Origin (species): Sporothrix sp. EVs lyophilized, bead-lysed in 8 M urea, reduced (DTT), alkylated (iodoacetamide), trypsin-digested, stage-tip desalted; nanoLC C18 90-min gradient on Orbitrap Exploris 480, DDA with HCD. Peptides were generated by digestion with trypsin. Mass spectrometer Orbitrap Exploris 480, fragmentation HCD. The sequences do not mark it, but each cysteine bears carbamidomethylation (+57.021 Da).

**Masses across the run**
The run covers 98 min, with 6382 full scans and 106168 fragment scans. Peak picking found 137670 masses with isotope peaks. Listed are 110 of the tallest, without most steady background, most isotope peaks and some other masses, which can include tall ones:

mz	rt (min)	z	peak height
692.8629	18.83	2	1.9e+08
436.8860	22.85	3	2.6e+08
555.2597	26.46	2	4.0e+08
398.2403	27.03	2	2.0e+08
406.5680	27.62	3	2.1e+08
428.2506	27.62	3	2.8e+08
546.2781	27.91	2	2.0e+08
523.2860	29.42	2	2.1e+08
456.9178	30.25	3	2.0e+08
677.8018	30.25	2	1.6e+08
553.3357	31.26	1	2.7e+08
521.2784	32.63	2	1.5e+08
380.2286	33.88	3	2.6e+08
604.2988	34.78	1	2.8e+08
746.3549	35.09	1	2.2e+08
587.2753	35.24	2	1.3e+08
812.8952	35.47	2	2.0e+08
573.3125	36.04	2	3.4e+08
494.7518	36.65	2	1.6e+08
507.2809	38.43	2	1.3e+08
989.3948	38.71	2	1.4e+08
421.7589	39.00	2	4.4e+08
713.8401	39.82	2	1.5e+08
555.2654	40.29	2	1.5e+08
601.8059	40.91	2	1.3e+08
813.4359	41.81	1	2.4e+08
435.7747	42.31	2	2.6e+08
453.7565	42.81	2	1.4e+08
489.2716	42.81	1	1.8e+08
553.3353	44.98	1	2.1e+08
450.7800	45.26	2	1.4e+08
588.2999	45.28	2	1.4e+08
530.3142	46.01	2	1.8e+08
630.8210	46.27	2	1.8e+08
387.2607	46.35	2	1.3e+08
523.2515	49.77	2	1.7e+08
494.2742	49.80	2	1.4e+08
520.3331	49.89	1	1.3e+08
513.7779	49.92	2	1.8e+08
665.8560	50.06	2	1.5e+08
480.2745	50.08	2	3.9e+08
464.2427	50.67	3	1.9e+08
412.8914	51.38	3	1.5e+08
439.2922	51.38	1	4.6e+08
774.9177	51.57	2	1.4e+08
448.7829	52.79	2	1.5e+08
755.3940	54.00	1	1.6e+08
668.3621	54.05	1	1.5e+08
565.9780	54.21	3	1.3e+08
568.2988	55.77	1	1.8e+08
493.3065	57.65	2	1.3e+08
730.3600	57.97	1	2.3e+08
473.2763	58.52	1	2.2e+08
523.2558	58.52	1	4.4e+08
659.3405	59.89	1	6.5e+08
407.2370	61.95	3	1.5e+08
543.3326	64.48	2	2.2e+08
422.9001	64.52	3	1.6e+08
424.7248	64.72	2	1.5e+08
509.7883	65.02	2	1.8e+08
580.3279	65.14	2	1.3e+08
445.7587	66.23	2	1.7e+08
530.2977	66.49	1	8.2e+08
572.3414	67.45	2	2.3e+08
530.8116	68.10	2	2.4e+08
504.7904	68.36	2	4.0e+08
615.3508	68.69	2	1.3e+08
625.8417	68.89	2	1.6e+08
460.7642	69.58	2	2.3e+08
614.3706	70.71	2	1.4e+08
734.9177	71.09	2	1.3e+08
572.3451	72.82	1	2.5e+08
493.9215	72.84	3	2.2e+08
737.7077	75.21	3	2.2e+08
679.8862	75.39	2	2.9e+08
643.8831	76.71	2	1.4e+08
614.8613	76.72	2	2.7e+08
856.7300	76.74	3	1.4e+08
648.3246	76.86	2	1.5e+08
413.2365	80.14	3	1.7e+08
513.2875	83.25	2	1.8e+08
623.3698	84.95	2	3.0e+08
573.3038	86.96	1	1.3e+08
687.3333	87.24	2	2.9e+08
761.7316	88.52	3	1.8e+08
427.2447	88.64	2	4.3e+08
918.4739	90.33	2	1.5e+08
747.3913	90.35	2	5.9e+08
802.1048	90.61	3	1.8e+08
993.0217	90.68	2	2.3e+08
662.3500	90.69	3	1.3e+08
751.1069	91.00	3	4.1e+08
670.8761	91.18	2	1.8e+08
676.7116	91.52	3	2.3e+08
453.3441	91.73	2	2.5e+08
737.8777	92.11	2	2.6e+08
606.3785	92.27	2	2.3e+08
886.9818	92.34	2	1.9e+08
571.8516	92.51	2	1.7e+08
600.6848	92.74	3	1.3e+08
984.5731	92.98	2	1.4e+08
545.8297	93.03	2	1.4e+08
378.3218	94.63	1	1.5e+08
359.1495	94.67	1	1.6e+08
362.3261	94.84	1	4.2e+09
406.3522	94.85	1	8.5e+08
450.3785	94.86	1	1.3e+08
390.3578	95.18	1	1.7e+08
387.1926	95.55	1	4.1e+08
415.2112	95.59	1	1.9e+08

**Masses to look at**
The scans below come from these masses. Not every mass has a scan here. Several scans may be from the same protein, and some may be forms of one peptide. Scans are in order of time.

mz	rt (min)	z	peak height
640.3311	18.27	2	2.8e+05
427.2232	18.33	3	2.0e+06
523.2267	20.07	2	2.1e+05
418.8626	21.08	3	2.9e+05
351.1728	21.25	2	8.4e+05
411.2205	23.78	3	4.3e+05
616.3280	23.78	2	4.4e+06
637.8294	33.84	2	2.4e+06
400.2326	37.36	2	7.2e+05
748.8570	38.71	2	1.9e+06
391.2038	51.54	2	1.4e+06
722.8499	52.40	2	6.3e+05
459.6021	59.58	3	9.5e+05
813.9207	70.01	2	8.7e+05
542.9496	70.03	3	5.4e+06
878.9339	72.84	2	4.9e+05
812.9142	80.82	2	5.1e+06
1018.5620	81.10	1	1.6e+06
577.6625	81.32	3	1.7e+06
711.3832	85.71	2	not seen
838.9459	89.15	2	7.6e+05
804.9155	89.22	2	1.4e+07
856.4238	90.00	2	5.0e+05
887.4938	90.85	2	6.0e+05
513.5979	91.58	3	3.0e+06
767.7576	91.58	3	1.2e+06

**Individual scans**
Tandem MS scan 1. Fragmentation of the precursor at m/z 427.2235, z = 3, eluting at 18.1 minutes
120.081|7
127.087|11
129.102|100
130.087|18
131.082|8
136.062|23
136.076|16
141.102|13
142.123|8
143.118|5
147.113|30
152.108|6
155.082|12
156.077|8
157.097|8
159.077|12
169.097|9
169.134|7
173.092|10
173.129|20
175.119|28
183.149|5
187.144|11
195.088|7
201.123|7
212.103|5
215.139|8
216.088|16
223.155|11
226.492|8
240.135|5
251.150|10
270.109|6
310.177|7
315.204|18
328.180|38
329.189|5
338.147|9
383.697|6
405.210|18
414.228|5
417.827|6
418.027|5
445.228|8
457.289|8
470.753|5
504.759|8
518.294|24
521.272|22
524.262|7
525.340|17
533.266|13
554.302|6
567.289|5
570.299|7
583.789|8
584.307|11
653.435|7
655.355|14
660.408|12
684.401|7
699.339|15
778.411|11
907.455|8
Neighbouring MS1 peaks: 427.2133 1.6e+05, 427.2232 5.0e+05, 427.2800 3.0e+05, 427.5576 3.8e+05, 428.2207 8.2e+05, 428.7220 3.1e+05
Possible sequences: {"LTGTEEKPNYK": 0.99}
Source protein: Uncharacterized protein (SEUCBS140593_005929, A0ABP0C2W2, Sporothrix eucalyptigena)
Peak labels: y1-H2O (129.102) | y1-NH3 (130.087) | imm Y (136.076) | y1 (147.113) | a2 (187.144) | b2 (215.139) | y2 (310.177) | y7-H2O 2+ (445.228) | y8 2+ (504.759) | y4 (521.272) | y9-H2O 2+ (524.262) | y9 2+ (533.266) | y10 2+ (583.789) | y6 (778.411) | y7 (907.455)

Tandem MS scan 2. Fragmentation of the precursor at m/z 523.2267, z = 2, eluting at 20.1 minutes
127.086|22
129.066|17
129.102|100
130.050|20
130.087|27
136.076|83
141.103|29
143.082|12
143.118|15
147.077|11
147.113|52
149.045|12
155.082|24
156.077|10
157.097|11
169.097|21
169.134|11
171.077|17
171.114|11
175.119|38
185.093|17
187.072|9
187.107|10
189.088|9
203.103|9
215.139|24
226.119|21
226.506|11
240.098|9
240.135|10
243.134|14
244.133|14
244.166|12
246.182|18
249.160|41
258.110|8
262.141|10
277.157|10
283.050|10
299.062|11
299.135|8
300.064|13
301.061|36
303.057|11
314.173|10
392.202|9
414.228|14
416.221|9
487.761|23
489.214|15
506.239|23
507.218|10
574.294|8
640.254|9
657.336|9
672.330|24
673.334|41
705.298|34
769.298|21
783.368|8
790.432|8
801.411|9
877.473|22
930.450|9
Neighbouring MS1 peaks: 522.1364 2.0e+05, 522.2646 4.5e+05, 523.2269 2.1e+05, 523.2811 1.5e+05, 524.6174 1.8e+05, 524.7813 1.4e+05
Possible sequences: {"YLECSAM[Oxidation]R": 0.90}
Source protein: Rho GTPase (RHO3, A0ABP0BK70, Sporothrix eucalyptigena)
Peak labels: imm Y (136.076) | y1 (175.119) | a2 (249.160) | b2 (277.157) | y5 (640.254) | y6-CH4SO (705.298) | y6 (769.298)

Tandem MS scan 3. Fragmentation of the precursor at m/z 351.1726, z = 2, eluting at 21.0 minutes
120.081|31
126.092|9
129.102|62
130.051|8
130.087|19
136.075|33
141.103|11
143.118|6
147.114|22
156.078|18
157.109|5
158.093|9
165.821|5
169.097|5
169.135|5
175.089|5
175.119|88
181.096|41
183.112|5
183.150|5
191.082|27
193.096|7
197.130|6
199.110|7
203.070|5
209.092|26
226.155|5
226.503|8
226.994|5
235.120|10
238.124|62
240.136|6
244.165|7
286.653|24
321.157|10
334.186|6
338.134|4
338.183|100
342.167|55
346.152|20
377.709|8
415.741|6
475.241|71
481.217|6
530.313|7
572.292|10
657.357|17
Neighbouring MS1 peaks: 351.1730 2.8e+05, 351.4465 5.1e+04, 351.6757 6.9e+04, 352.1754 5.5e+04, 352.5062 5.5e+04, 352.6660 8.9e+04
Possible sequences: no reliable match

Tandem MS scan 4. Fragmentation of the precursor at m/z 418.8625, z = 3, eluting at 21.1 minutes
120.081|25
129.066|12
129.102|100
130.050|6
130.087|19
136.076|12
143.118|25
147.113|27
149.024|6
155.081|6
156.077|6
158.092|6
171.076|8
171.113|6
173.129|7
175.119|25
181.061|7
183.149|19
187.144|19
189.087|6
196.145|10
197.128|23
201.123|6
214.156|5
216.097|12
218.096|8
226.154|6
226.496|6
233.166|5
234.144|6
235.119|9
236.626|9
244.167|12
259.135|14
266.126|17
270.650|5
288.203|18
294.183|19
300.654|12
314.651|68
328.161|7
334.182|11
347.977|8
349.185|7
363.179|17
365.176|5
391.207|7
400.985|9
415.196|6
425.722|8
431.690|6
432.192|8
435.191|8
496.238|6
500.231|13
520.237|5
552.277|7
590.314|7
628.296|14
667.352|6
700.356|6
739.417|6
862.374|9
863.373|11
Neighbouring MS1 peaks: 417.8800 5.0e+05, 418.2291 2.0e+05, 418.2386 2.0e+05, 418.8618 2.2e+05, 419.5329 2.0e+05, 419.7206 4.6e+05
Possible sequences: {"QINEDDHDLR": 0.90}
Source protein: Translational activator for mitochondrial COX1 (MSS51, A0ABP0BUW1, Sporothrix eucalyptigena)
Peak labels: y1-NH3 (158.092) | y1 (175.119) | a2 (214.156) | y4 2+ (270.650) | y2 (288.203) | y5 2+ (328.161)

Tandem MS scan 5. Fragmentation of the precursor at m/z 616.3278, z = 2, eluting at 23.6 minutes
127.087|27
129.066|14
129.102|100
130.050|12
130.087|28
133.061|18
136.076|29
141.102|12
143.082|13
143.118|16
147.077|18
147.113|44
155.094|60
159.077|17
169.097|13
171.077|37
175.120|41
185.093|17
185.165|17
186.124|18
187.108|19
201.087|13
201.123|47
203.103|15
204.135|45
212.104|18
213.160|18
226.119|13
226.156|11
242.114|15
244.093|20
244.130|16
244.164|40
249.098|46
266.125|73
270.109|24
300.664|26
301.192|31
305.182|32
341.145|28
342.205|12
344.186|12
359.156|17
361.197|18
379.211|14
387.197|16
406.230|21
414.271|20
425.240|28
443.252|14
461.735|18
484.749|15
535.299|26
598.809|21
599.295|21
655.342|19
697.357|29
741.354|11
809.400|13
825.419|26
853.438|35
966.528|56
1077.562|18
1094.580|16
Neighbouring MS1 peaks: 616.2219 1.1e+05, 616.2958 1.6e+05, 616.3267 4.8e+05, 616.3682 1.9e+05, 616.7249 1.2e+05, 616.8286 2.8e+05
Possible sequences: {"HQLGVYQTTGK": 0.99}
Source protein: Small COPII coat GTPase SAR1 (SAR1, A0ABP0E1S8, Sporothrix epigloea)
Peak labels: y1-H2O (129.102) | y1-NH3 (130.087) | imm Y (136.076) | y1 (147.113) | y2-H2O (186.124) | y2-NH3 (187.108) | y2 (204.135) | b2-NH3 (249.098) | b2 (266.125) | y3 (305.182) | b3-H2O (361.197) | b3 (379.211) | y4 (406.230) | b5 (535.299) | y6 (697.357) | b7-NH3 (809.400) | y8 (853.438) | y9 (966.528) | y10-NH3 (1077.562) | y10 (1094.580)

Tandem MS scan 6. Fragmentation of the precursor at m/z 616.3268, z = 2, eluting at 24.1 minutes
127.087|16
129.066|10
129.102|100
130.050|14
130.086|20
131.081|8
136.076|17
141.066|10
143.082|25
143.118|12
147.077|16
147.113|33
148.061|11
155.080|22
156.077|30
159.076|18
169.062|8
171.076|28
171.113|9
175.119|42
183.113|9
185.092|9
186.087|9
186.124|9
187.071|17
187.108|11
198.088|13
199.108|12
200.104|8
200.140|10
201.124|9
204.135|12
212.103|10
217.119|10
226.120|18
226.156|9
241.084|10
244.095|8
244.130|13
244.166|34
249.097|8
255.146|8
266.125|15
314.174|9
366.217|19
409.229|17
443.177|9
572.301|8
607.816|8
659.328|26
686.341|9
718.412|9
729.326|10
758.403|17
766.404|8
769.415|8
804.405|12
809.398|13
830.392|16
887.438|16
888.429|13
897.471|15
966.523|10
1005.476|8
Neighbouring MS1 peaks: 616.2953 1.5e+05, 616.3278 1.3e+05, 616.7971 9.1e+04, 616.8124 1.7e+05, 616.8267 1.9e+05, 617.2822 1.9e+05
The same precursor as scan 5. Shared peaks include scan 5's b2, y1, y2 and y9.
Possible sequences: {"HQLGVYQTTGK": 0.90}
Source protein: Small COPII coat GTPase SAR1 (SAR1, A0ABP0E1S8, Sporothrix epigloea)
Peak labels: y1-H2O (129.102) | y1-NH3 (130.086) | imm Y (136.076) | y1 (147.113) | y2-H2O (186.124) | y2-NH3 (187.108) | y2 (204.135) | b2-NH3 (249.097) | b2 (266.125) | precursor-NH3 2+ (607.816) | b7-NH3 (809.398) | y9 (966.523)

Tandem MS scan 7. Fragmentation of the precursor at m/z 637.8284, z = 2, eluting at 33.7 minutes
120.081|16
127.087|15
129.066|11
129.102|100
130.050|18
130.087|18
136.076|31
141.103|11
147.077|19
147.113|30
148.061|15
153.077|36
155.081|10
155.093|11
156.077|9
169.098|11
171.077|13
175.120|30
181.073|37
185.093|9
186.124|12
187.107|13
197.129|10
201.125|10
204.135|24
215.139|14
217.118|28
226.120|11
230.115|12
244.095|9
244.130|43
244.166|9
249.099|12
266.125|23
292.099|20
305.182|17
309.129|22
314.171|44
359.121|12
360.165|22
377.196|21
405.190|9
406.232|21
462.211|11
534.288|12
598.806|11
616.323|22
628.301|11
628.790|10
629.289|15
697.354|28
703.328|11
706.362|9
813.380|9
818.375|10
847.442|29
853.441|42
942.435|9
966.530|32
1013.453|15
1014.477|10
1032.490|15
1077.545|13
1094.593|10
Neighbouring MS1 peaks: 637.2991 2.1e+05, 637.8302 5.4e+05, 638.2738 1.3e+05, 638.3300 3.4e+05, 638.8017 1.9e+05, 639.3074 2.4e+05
Against scan 5, this peptide measures about 43.00 Da heavier. Recurring here: scan 5's y1, y2, y3, y4, y6, y8, y9 and y10. Moved by the same mass: that scan's b2 to 309.129.
Possible sequences: {"[Carbamyl]-HQLGVYQTTGK": 0.90}
Source protein: Small COPII coat GTPase SAR1 (SAR1, A0ABP0E1S8, Sporothrix epigloea)
Peak labels: y1-H2O (129.102) | y1-NH3 (130.087) | imm Y (136.076) | y1 (147.113) | a1 (153.077) | b1 (181.073) | y2-H2O (186.124) | y2-NH3 (187.107) | y2 (204.135) | y3 (305.182) | b2 (309.129) | b3-NH3 (405.190) | y4 (406.232) | b4-NH3 (462.211) | y5 (534.288) | y6 (697.354) | y8 (853.441) | y9 (966.530) | y10-NH3 (1077.545) | y10 (1094.593)

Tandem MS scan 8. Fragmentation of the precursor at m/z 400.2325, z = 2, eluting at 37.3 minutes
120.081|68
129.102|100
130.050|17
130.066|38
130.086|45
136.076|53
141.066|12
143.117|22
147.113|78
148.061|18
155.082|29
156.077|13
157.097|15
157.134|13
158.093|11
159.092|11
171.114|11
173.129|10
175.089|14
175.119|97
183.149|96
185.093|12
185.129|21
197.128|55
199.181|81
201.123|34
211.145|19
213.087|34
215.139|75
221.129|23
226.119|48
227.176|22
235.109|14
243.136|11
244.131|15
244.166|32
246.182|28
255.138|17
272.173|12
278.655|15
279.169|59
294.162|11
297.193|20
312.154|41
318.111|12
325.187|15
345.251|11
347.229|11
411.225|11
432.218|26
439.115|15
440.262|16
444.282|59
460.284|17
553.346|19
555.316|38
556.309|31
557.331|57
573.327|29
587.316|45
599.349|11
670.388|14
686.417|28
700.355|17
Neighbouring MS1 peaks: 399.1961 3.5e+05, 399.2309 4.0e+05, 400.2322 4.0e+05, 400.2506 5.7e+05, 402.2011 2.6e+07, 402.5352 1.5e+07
Possible sequences: {"ELPDVVK": 0.35, "EIPDVVK": 0.35}
These differ only by I and L, which have the same mass.
Source protein: Cytochrome oxidase assembly protein 1 (COA1, A0ABP0AWC5, Sporothrix eucalyptigena), if the peptide is right
Peak labels, taking the likeliest candidate: y1-H2O (129.102) | y1-NH3 (130.086) | y1 (147.113) | a2 (215.139) | b2 (243.136) | y2 (246.182) | y5 2+ (279.169) | y3 (345.251) | y5 (557.331)

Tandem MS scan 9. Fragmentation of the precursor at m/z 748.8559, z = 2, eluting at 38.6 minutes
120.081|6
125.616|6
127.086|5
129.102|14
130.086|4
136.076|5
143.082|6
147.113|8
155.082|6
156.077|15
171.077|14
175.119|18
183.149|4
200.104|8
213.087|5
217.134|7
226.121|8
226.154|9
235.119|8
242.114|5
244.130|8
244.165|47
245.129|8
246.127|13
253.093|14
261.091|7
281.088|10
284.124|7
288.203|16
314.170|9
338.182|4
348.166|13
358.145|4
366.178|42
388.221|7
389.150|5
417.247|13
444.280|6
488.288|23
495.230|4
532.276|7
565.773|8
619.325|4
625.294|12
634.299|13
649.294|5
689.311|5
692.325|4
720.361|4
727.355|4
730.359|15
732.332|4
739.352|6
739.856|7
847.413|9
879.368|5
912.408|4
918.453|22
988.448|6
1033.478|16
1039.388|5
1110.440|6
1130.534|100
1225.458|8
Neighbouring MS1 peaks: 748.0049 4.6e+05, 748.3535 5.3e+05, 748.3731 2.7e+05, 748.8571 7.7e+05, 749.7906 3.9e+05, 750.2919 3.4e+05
Possible sequences: {"IDHPDAVSEDELR selected as M+1": 0.99}
Source protein: Small COPII coat GTPase SAR1 (SAR1, A0ABP0E1S8, Sporothrix epigloea)
Peak labels: y1 (175.119) | internal-PD (213.087) | internal-HP (235.119) | internal-DH (253.093) | internal-PDA (284.124) | y2 (288.203) | a3 (338.182) | b3-H2O (348.166) | b3 (366.178) | y3 (417.247) | y4 (532.276) | y10 2+ (565.773) | y11-H2O 2+ (625.294) | y11 2+ (634.299) | b6 (649.294) | b7-H2O (730.359) | precursor-H2O 2+ (739.352) | precursor-H2O 2+ iso1 (739.856) | y7 (847.413) | y8 (918.453) | y9 (1033.478) | y10 (1130.534)

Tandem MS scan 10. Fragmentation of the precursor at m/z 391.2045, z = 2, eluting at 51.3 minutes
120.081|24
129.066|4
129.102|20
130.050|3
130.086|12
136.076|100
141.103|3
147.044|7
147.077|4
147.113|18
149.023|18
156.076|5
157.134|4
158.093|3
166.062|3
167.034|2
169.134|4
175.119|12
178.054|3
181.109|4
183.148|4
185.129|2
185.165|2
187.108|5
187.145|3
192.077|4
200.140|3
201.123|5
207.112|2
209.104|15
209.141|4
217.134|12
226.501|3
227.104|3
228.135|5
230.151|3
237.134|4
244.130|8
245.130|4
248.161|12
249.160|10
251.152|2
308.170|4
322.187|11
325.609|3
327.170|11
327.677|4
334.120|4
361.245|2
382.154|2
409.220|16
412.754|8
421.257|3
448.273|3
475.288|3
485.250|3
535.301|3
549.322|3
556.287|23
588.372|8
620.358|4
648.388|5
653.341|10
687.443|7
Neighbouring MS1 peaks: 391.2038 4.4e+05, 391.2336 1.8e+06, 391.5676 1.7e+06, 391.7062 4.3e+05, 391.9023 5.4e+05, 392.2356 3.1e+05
Possible sequences: {"GAPFSFR": 0.99}
Source protein: peptidylprolyl isomerase (FPR3, A0ABP0BLC4, Sporothrix eucalyptigena)
Peak labels: imm F (120.081) | b2 (129.066) | y1-NH3 (158.093) | y1 (175.119) | y2 (322.187) | y3 (409.220) | y4 (556.287) | y5 (653.341)

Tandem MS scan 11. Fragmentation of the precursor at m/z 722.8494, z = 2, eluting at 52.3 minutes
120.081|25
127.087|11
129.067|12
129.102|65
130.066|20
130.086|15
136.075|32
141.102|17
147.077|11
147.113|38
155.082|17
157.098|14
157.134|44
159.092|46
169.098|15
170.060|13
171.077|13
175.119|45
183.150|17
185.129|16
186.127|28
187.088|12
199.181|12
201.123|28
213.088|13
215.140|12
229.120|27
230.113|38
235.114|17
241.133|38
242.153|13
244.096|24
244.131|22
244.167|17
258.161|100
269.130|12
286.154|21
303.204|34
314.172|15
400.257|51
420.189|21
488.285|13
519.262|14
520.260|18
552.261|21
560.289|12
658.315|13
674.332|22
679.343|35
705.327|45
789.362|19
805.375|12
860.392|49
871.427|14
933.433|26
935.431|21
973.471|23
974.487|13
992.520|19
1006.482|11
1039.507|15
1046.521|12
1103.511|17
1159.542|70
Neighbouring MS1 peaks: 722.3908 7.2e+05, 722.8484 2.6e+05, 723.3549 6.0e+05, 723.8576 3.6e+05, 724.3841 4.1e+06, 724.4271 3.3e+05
Possible sequences: {"WVGEIADNCPGVK": 0.99}
Source protein: Rho GTPase (RHO3, A0ABP0BK70, Sporothrix eucalyptigena)
Peak labels: y1-H2O (129.102) | y1-NH3 (130.086) | y1 (147.113) | imm W (159.092) | a2 (258.161) | b2 (286.154) | y3 (303.204) | internal-EIA (314.172) | y4 (400.257) | y5 (560.289) | y6 (674.332) | y7 (789.362) | y8 (860.392) | y9 (973.471) | y11 (1159.542)

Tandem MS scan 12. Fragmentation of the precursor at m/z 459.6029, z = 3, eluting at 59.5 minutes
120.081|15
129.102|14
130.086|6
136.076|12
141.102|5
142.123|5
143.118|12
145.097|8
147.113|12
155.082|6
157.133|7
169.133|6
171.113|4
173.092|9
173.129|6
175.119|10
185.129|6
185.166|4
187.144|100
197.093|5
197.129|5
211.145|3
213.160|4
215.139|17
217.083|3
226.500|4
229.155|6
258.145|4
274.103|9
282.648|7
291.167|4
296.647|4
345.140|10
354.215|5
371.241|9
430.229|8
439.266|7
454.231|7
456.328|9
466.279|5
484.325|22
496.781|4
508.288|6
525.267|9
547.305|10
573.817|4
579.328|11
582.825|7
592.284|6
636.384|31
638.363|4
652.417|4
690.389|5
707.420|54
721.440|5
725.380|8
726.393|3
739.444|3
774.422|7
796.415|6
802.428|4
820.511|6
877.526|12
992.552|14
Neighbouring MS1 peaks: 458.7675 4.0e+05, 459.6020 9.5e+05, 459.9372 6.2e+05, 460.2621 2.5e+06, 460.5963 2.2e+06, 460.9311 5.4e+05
Possible sequences: {"RLTIPASLAYGSK": 0.99}
Source protein: peptidylprolyl isomerase (FPR3, A0ABP0BLC4, Sporothrix eucalyptigena)
Peak labels: y1-H2O (129.102) | y1-NH3 (130.086) | imm Y (136.076) | y1 (147.113) | y3 (291.167) | b3-NH3 (354.215) | b3 (371.241) | y4 (454.231) | a4 (456.328) | b4 (484.325) | y5 (525.267) | b6 (652.417) | b7-H2O (721.440) | y7 (725.380) | b7 (739.444) | y8 (796.415)

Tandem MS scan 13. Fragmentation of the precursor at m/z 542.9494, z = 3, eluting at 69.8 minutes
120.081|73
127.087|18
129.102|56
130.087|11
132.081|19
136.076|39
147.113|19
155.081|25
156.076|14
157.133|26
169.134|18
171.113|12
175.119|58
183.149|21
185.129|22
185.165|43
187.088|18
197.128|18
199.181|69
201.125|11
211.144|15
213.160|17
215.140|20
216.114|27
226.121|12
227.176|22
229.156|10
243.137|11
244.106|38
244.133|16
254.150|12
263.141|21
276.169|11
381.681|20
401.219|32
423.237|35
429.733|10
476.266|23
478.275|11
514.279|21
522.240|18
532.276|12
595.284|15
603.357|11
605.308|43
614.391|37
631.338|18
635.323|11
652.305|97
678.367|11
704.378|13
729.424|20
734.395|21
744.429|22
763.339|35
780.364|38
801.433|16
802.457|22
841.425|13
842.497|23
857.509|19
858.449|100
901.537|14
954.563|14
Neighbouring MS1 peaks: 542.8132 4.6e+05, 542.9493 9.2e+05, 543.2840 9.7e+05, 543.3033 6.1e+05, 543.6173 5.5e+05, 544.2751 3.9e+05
Possible sequences: {"IIPNFM[Oxidation]LQGGDFTR selected as M+2": 0.90}
Source protein: Peptidyl-prolyl cis-trans isomerase (CSR1_2, A0ABP0CB94, Sporothrix eucalyptigena)
Peak labels: imm F (120.081) | y1 (175.119) | a2 (199.181) | b2 (227.176) | y2 (276.169) | y7-H2O 2+ (381.681) | y3 (423.237) | internal-NFM[Oxidation]L (522.240) | y5 (595.284) | y6 (652.305) | y7-NH3 (763.339) | y7 (780.364)

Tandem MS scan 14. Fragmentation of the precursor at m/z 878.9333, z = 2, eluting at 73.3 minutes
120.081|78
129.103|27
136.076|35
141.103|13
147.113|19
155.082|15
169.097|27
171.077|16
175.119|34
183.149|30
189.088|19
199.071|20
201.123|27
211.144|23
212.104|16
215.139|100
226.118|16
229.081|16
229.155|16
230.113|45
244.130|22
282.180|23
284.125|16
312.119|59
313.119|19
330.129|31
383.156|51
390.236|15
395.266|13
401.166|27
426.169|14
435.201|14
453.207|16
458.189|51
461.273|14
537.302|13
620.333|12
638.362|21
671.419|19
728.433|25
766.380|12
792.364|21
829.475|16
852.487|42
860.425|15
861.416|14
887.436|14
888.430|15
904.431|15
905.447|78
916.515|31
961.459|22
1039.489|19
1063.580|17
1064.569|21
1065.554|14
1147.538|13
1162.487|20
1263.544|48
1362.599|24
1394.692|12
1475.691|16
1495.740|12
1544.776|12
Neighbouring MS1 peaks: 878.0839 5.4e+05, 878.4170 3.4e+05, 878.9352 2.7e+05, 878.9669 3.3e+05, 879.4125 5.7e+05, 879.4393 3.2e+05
Possible sequences: {"APIIVTGYTQYDMER": 0.99}
Source protein: Translational activator for mitochondrial COX1 (MSS51, A0ABP0BUW1, Sporothrix eucalyptigena)
Peak labels: imm Y (136.076) | a2 (141.103) | b2 (169.097) | y1 (175.119) | b3 (282.180) | b4 (395.266) | y3 (435.201) | b9 (916.515) | y9 (1162.487) | y10 (1263.544) | y11 (1362.599) | y12 (1475.691)

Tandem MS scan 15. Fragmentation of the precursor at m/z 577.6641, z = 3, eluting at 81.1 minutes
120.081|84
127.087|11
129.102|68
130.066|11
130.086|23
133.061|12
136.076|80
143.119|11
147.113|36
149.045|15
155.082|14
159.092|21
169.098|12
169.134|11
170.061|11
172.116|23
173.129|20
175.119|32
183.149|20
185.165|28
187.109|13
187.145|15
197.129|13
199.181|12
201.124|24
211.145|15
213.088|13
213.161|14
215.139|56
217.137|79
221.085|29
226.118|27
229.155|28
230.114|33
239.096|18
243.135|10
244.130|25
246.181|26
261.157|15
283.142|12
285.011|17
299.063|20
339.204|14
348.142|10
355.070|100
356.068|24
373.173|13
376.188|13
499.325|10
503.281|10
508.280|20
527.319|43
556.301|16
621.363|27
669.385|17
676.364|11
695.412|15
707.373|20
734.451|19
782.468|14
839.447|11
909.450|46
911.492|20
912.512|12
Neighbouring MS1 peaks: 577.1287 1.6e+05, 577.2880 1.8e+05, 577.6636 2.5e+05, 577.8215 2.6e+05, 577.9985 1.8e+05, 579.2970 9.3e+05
Possible sequences: {"KLDGIPANSTLIFDVK": 0.90}
Source protein: peptidylprolyl isomerase (FPR3, A0ABP0BLC4, Sporothrix eucalyptigena)
Peak labels: imm F (120.081) | y1-H2O (129.102) | y1-NH3 (130.086) | y1 (147.113) | y2-NH3 (229.155) | y2 (246.181) | internal-PAN (283.142) | b3-H2O (339.204) | internal-IFD (376.188) | a5 (499.325) | y4 (508.280) | b5 (527.319) | y5 (621.363) | b7 (695.412) | y6 (734.451)

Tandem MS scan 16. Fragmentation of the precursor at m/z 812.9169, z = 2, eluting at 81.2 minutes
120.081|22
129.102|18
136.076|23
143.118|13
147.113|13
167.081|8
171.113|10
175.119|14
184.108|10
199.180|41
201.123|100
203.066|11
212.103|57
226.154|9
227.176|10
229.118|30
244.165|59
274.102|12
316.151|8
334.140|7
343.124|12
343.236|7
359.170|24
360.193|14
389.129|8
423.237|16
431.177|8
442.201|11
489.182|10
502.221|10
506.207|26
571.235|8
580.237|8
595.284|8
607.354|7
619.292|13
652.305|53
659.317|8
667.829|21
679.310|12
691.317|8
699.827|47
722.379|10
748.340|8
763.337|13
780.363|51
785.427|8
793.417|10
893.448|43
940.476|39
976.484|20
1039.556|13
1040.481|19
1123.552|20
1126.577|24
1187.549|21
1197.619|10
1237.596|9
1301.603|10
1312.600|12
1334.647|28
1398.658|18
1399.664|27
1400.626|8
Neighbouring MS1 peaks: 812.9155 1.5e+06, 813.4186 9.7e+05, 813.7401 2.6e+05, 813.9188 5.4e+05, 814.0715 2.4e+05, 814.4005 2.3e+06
Possible sequences: {"IIPNFM[Oxidation]LQGGDFTR": 0.90}
Source protein: Peptidyl-prolyl cis-trans isomerase (CSR1_2, A0ABP0CB94, Sporothrix eucalyptigena)
Peak labels: imm F (120.081) | y1 (175.119) | a2 (199.180) | b2 (227.176) | internal-PNF (359.170) | y3 (423.237) | internal-PNFM[Oxidation] (506.207) | y5 (595.284) | internal-PNFM[Oxidation]L (619.292) | y6 (652.305) | y12-CH4SO 2+ (667.829) | y12-NH3 2+ (691.317) | y12 2+ (699.827) | y7-NH3 (763.337) | y7 (780.363) | y8 (893.448) | y9-CH4SO (976.484) | y9 (1040.481) | y10-CH4SO (1123.552) | y10 (1187.549) | y11-CH4SO (1237.596) | y11 (1301.603) | y12-CH4SO (1334.647) | y12 (1398.658) | y12 iso1 (1399.664)

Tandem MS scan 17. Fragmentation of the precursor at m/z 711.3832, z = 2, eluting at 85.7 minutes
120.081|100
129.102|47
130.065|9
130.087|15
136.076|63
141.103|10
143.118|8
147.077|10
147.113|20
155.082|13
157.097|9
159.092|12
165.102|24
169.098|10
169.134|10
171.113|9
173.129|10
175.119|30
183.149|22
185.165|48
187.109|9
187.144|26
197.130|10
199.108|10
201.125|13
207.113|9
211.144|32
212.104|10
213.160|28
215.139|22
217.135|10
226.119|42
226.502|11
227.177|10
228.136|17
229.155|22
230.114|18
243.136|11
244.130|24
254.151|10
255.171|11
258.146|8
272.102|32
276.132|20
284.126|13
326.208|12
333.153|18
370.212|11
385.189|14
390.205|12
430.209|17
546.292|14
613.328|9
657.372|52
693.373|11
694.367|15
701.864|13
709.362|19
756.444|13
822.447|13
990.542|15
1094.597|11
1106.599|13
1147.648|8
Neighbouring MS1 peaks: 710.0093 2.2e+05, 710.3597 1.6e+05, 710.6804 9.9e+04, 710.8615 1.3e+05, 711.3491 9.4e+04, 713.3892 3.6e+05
Possible sequences: {"FQGVAYVPGLGWK": 0.90}
Source protein: Ubiquinone biosynthesis O-methyltransferase, mitochondrial (COQ3, A0ABP0DEG7, Sporothrix epigloea)
Peak labels: imm F (120.081) | y1-H2O (129.102) | y1-NH3 (130.087) | imm Y (136.076) | y1 (147.113) | imm W (159.092) | internal-GVA (228.136) | internal-VPG (254.151) | b2 (276.132) | b3 (333.153) | y7-NH3 2+ (370.212) | y6 (657.372) | y7 (756.444) | y9 (990.542)

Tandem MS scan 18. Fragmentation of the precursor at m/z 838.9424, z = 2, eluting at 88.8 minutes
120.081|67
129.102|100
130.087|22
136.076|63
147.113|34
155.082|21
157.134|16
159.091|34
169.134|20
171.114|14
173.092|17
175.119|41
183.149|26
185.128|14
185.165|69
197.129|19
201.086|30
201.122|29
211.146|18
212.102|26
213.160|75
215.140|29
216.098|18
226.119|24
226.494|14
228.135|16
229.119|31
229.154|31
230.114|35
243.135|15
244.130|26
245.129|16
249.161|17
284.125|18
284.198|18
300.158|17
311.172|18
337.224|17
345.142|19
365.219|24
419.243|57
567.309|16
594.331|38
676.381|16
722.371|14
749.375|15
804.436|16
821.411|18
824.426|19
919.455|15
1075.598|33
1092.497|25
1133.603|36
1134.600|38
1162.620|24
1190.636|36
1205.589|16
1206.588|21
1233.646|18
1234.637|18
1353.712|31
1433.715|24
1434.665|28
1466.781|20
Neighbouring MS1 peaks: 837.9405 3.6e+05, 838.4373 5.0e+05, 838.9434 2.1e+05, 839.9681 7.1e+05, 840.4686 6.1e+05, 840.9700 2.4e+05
Possible sequences: {"KIDLLEDVTNDPFR selected as M+2": 0.75}
Source protein: Cytochrome oxidase assembly protein 1 (COA1, A0ABP0AWC5, Sporothrix eucalyptigena), if the peptide is right
Peak labels: imm F (120.081) | y1 (175.119) | y3 (419.243) | y6 (749.375) | y9 (1092.497) | y10 (1205.589) | y10 iso1 (1206.588) | b12 (1353.712) | y12 (1433.715)

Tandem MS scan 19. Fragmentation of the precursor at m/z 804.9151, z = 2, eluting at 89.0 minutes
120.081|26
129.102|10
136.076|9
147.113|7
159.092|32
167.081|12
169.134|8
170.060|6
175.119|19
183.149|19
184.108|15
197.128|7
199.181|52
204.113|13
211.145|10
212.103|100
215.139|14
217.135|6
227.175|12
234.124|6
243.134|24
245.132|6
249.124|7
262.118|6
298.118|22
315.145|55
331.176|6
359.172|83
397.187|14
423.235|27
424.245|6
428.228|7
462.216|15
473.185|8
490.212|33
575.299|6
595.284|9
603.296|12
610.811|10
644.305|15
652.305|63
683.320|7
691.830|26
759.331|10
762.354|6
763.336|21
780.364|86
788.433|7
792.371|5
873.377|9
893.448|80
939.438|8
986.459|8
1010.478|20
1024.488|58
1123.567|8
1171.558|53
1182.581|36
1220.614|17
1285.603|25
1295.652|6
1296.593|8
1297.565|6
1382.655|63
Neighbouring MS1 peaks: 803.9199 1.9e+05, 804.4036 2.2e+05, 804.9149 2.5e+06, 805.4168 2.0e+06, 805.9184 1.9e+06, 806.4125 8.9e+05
Relative to scan 16, the neutral mass is about 16.00 Da lighter. Shared peaks include scan 16's b2, y1, y3, y5, y6, y7 and y8. Moved by the same mass, divided by the ion's charge: that scan's y9 to 1024.488, y10 to 1171.558, y11 to 1285.603, y12 to 1382.655, y12 2+ to 691.830.
Possible sequences: {"IIPNFMLQGGDFTR": 0.99}
Source protein: Peptidyl-prolyl cis-trans isomerase (CSR1_2, A0ABP0CB94, Sporothrix eucalyptigena)
Peak labels: imm F (120.081) | y1 (175.119) | internal-IP-CO (183.149) | internal-PN-CO (184.108) | a2 (199.181) | internal-IP (211.145) | internal-PN (212.103) | internal-ML-CO (217.135) | b2 (227.175) | internal-NF-CO (234.124) | internal-ML (245.132) | internal-FT (249.124) | internal-NF (262.118) | internal-PNF (359.172) | y3 (423.235) | internal-PNFM (490.212) | y5 (595.284) | internal-PNFML (603.296) | y6 (652.305) | y12-NH3 2+ (683.320) | y12 2+ (691.830) | y7-H2O (762.354) | y7-NH3 (763.336) | y7 (780.364) | y8 (893.448) | y9 (1024.488) | y10 (1171.558) | y11 (1285.603) | y12 (1382.655)

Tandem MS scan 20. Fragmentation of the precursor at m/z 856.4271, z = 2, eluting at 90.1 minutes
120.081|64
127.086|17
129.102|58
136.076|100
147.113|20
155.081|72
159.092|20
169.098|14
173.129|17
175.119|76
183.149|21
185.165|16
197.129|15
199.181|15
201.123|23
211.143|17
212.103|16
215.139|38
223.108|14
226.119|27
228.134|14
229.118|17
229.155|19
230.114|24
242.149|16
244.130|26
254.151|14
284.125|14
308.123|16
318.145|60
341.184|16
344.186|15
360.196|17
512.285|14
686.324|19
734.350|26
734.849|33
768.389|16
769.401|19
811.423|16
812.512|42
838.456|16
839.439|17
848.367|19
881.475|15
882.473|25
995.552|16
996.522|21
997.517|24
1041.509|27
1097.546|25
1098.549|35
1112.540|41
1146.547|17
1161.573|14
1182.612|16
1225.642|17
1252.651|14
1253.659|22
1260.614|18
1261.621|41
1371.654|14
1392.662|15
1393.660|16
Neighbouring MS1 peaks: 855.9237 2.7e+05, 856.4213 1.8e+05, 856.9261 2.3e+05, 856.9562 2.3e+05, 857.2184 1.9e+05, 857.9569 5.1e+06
Possible sequences: {"IDEQIATEYLCSLR selected as M+1": 0.75}
Source protein: Transcription factor BYE1 (BYE1, A0ABP0AZG3, Sporothrix eucalyptigena), if the peptide is right
Peak labels: imm Y (136.076) | y1 (175.119) | a2 (201.123) | b2 (229.118) | y6 (811.423) | y8 (1041.509) | y9 (1112.540) | y10 (1225.642)

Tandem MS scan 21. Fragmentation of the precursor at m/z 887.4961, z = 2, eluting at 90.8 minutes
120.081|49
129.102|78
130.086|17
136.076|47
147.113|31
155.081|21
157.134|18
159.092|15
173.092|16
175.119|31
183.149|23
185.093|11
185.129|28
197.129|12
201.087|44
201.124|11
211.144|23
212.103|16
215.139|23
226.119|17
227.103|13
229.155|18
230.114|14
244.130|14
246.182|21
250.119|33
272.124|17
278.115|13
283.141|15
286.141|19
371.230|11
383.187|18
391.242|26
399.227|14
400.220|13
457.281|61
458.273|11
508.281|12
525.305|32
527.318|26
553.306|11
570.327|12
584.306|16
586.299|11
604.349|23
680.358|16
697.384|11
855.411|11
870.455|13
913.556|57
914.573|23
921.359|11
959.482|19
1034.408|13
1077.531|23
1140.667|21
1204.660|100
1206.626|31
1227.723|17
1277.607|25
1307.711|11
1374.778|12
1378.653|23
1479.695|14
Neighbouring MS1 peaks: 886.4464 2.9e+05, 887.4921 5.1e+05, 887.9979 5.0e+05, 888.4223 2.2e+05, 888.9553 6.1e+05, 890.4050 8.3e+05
Possible sequences: {"K[Carbamyl]LDGIPANSTLIFDVK": 0.20, "[Carbamyl]-KLDGIPANSTLIFDVK": 0.10}
The doubt is over which residue is modified.
Source protein: peptidylprolyl isomerase (FPR3, A0ABP0BLC4, Sporothrix eucalyptigena), if the peptide is right
Peak labels, taking the likeliest candidate: imm F (120.081) | y1-H2O (129.102) | y1-NH3 (130.086) | y1 (147.113) | y2-NH3 (229.155) | y2 (246.182) | internal-PAN (283.141) | internal-LDG (286.141) | internal-LDGI (399.227) | b3 (400.220) | y4 (508.281) | b5-NH3 (553.306) | b5 (570.327) | internal-PANSTL (584.306) | y11 (1204.660) | y13 (1374.778)

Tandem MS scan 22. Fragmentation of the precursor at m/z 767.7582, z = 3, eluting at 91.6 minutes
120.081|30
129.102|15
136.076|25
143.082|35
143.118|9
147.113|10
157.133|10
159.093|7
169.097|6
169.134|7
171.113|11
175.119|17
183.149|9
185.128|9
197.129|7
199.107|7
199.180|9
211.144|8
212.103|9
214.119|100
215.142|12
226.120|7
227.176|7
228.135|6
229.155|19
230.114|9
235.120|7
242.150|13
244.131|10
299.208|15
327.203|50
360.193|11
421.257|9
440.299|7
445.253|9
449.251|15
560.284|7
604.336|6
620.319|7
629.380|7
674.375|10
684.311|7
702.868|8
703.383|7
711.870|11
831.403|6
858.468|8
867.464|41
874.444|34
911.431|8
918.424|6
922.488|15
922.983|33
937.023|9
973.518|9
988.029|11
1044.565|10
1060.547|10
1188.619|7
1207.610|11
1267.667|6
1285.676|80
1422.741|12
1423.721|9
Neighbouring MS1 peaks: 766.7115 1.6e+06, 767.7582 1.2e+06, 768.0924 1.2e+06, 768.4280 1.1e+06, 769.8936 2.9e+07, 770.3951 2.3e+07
Possible sequences: {"[Carbamyl]-VAILQPTLHPTSEELAIGNVR": 0.85}
Source protein: Small COPII coat GTPase SAR1 (SAR1, A0ABP0E1S8, Sporothrix epigloea)
Peak labels: b1 (143.082) | internal-IG-CO (143.118) | internal-AI-CO (157.133) | internal-IG (171.113) | y1 (175.119) | internal-AI (185.128) | internal-PT (199.107) | internal-IL-CO (199.180) | b2 (214.119) | internal-QP (226.120) | internal-IL (227.176) | internal-HP (235.120) | internal-LQ (242.150) | a3 (299.208) | b3 (327.203) | y4 (445.253) | internal-PTLH (449.251) | y13-H2O 2+ (702.868) | y13 2+ (711.870) | y16 2+ (867.464) | y17-H2O 2+ (922.488) | y17-NH3 2+ (922.983) | y18 2+ (988.029) | y11 (1188.619) | y12-H2O (1267.667) | y12 (1285.676) | y13 (1422.741)

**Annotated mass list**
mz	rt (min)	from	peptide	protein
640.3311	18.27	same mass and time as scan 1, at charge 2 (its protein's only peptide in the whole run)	LTGTEEKPNYK	Uncharacterized protein (A0ABP0C2W2) (rests on one peptide)
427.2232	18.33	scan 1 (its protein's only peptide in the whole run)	LTGTEEKPNYK	Uncharacterized protein (A0ABP0C2W2) (rests on one peptide)
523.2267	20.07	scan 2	YLECSAM[Oxidation]R	RHO3
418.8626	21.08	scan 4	QINEDDHDLR	MSS51
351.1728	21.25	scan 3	unknown	-
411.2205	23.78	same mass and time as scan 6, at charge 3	HQLGVYQTTGK	SAR1
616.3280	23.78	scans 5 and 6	HQLGVYQTTGK	SAR1
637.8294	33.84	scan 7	[Carbamyl]-HQLGVYQTTGK	SAR1
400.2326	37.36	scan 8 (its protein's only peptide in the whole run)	ELPDVVK (only a guess)	COA1, if the peptide is right (rests on one peptide)
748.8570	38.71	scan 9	IDHPDAVSEDELR selected as M+1	SAR1
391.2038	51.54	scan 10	GAPFSFR	FPR3
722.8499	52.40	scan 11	WVGEIADNCPGVK	RHO3
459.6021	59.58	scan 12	RLTIPASLAYGSK	FPR3
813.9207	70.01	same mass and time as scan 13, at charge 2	IIPNFM[Oxidation]LQGGDFTR selected as M+2	Peptidyl-prolyl cis-trans isomerase (A0ABP0CB94)
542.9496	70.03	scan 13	IIPNFM[Oxidation]LQGGDFTR selected as M+2	Peptidyl-prolyl cis-trans isomerase (A0ABP0CB94)
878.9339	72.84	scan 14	APIIVTGYTQYDMER	MSS51
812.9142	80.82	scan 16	IIPNFM[Oxidation]LQGGDFTR	Peptidyl-prolyl cis-trans isomerase (A0ABP0CB94)
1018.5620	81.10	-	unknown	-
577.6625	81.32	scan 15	KLDGIPANSTLIFDVK	FPR3
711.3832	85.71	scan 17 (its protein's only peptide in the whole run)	FQGVAYVPGLGWK	COQ3 (rests on one peptide)
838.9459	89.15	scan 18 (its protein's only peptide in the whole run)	KIDLLEDVTNDPFR selected as M+2 (uncertain)	COA1, if the peptide is right (rests on one peptide)
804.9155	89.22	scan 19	IIPNFMLQGGDFTR	Peptidyl-prolyl cis-trans isomerase (A0ABP0CB94)
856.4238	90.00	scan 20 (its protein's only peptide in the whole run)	IDEQIATEYLCSLR selected as M+1 (uncertain)	BYE1, if the peptide is right (rests on one peptide)
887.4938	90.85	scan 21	K[Carbamyl]LDGIPANSTLIFDVK (only a guess)	FPR3, if the peptide is right
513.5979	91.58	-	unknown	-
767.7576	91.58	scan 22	[Carbamyl]-VAILQPTLHPTSEELAIGNVR	SAR1

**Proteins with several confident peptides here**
- Scans 2 and 11: 2 peptides of Rho GTPase (RHO3, A0ABP0BK70, Sporothrix eucalyptigena). These scans cover residues 106-118 and 196-203 of its 233 residues.
- Scans 4 and 14: 2 peptides of Translational activator for mitochondrial COX1 (MSS51, A0ABP0BUW1, Sporothrix eucalyptigena). These scans cover residues 231-240 and 476-490 of its 553 residues.
- Scans 5, 6, 7, 9 and 22: 3 peptides of Small COPII coat GTPase SAR1 (SAR1, A0ABP0E1S8, Sporothrix epigloea). These scans cover residues 45-65 and 131-154 of its 189 residues.
- Scans 10, 12 and 15: 3 peptides of peptidylprolyl isomerase (FPR3, A0ABP0BLC4, Sporothrix eucalyptigena). These scans cover residues 440-446 and 470-498 of its 503 residues. Scan 21 may belong here too.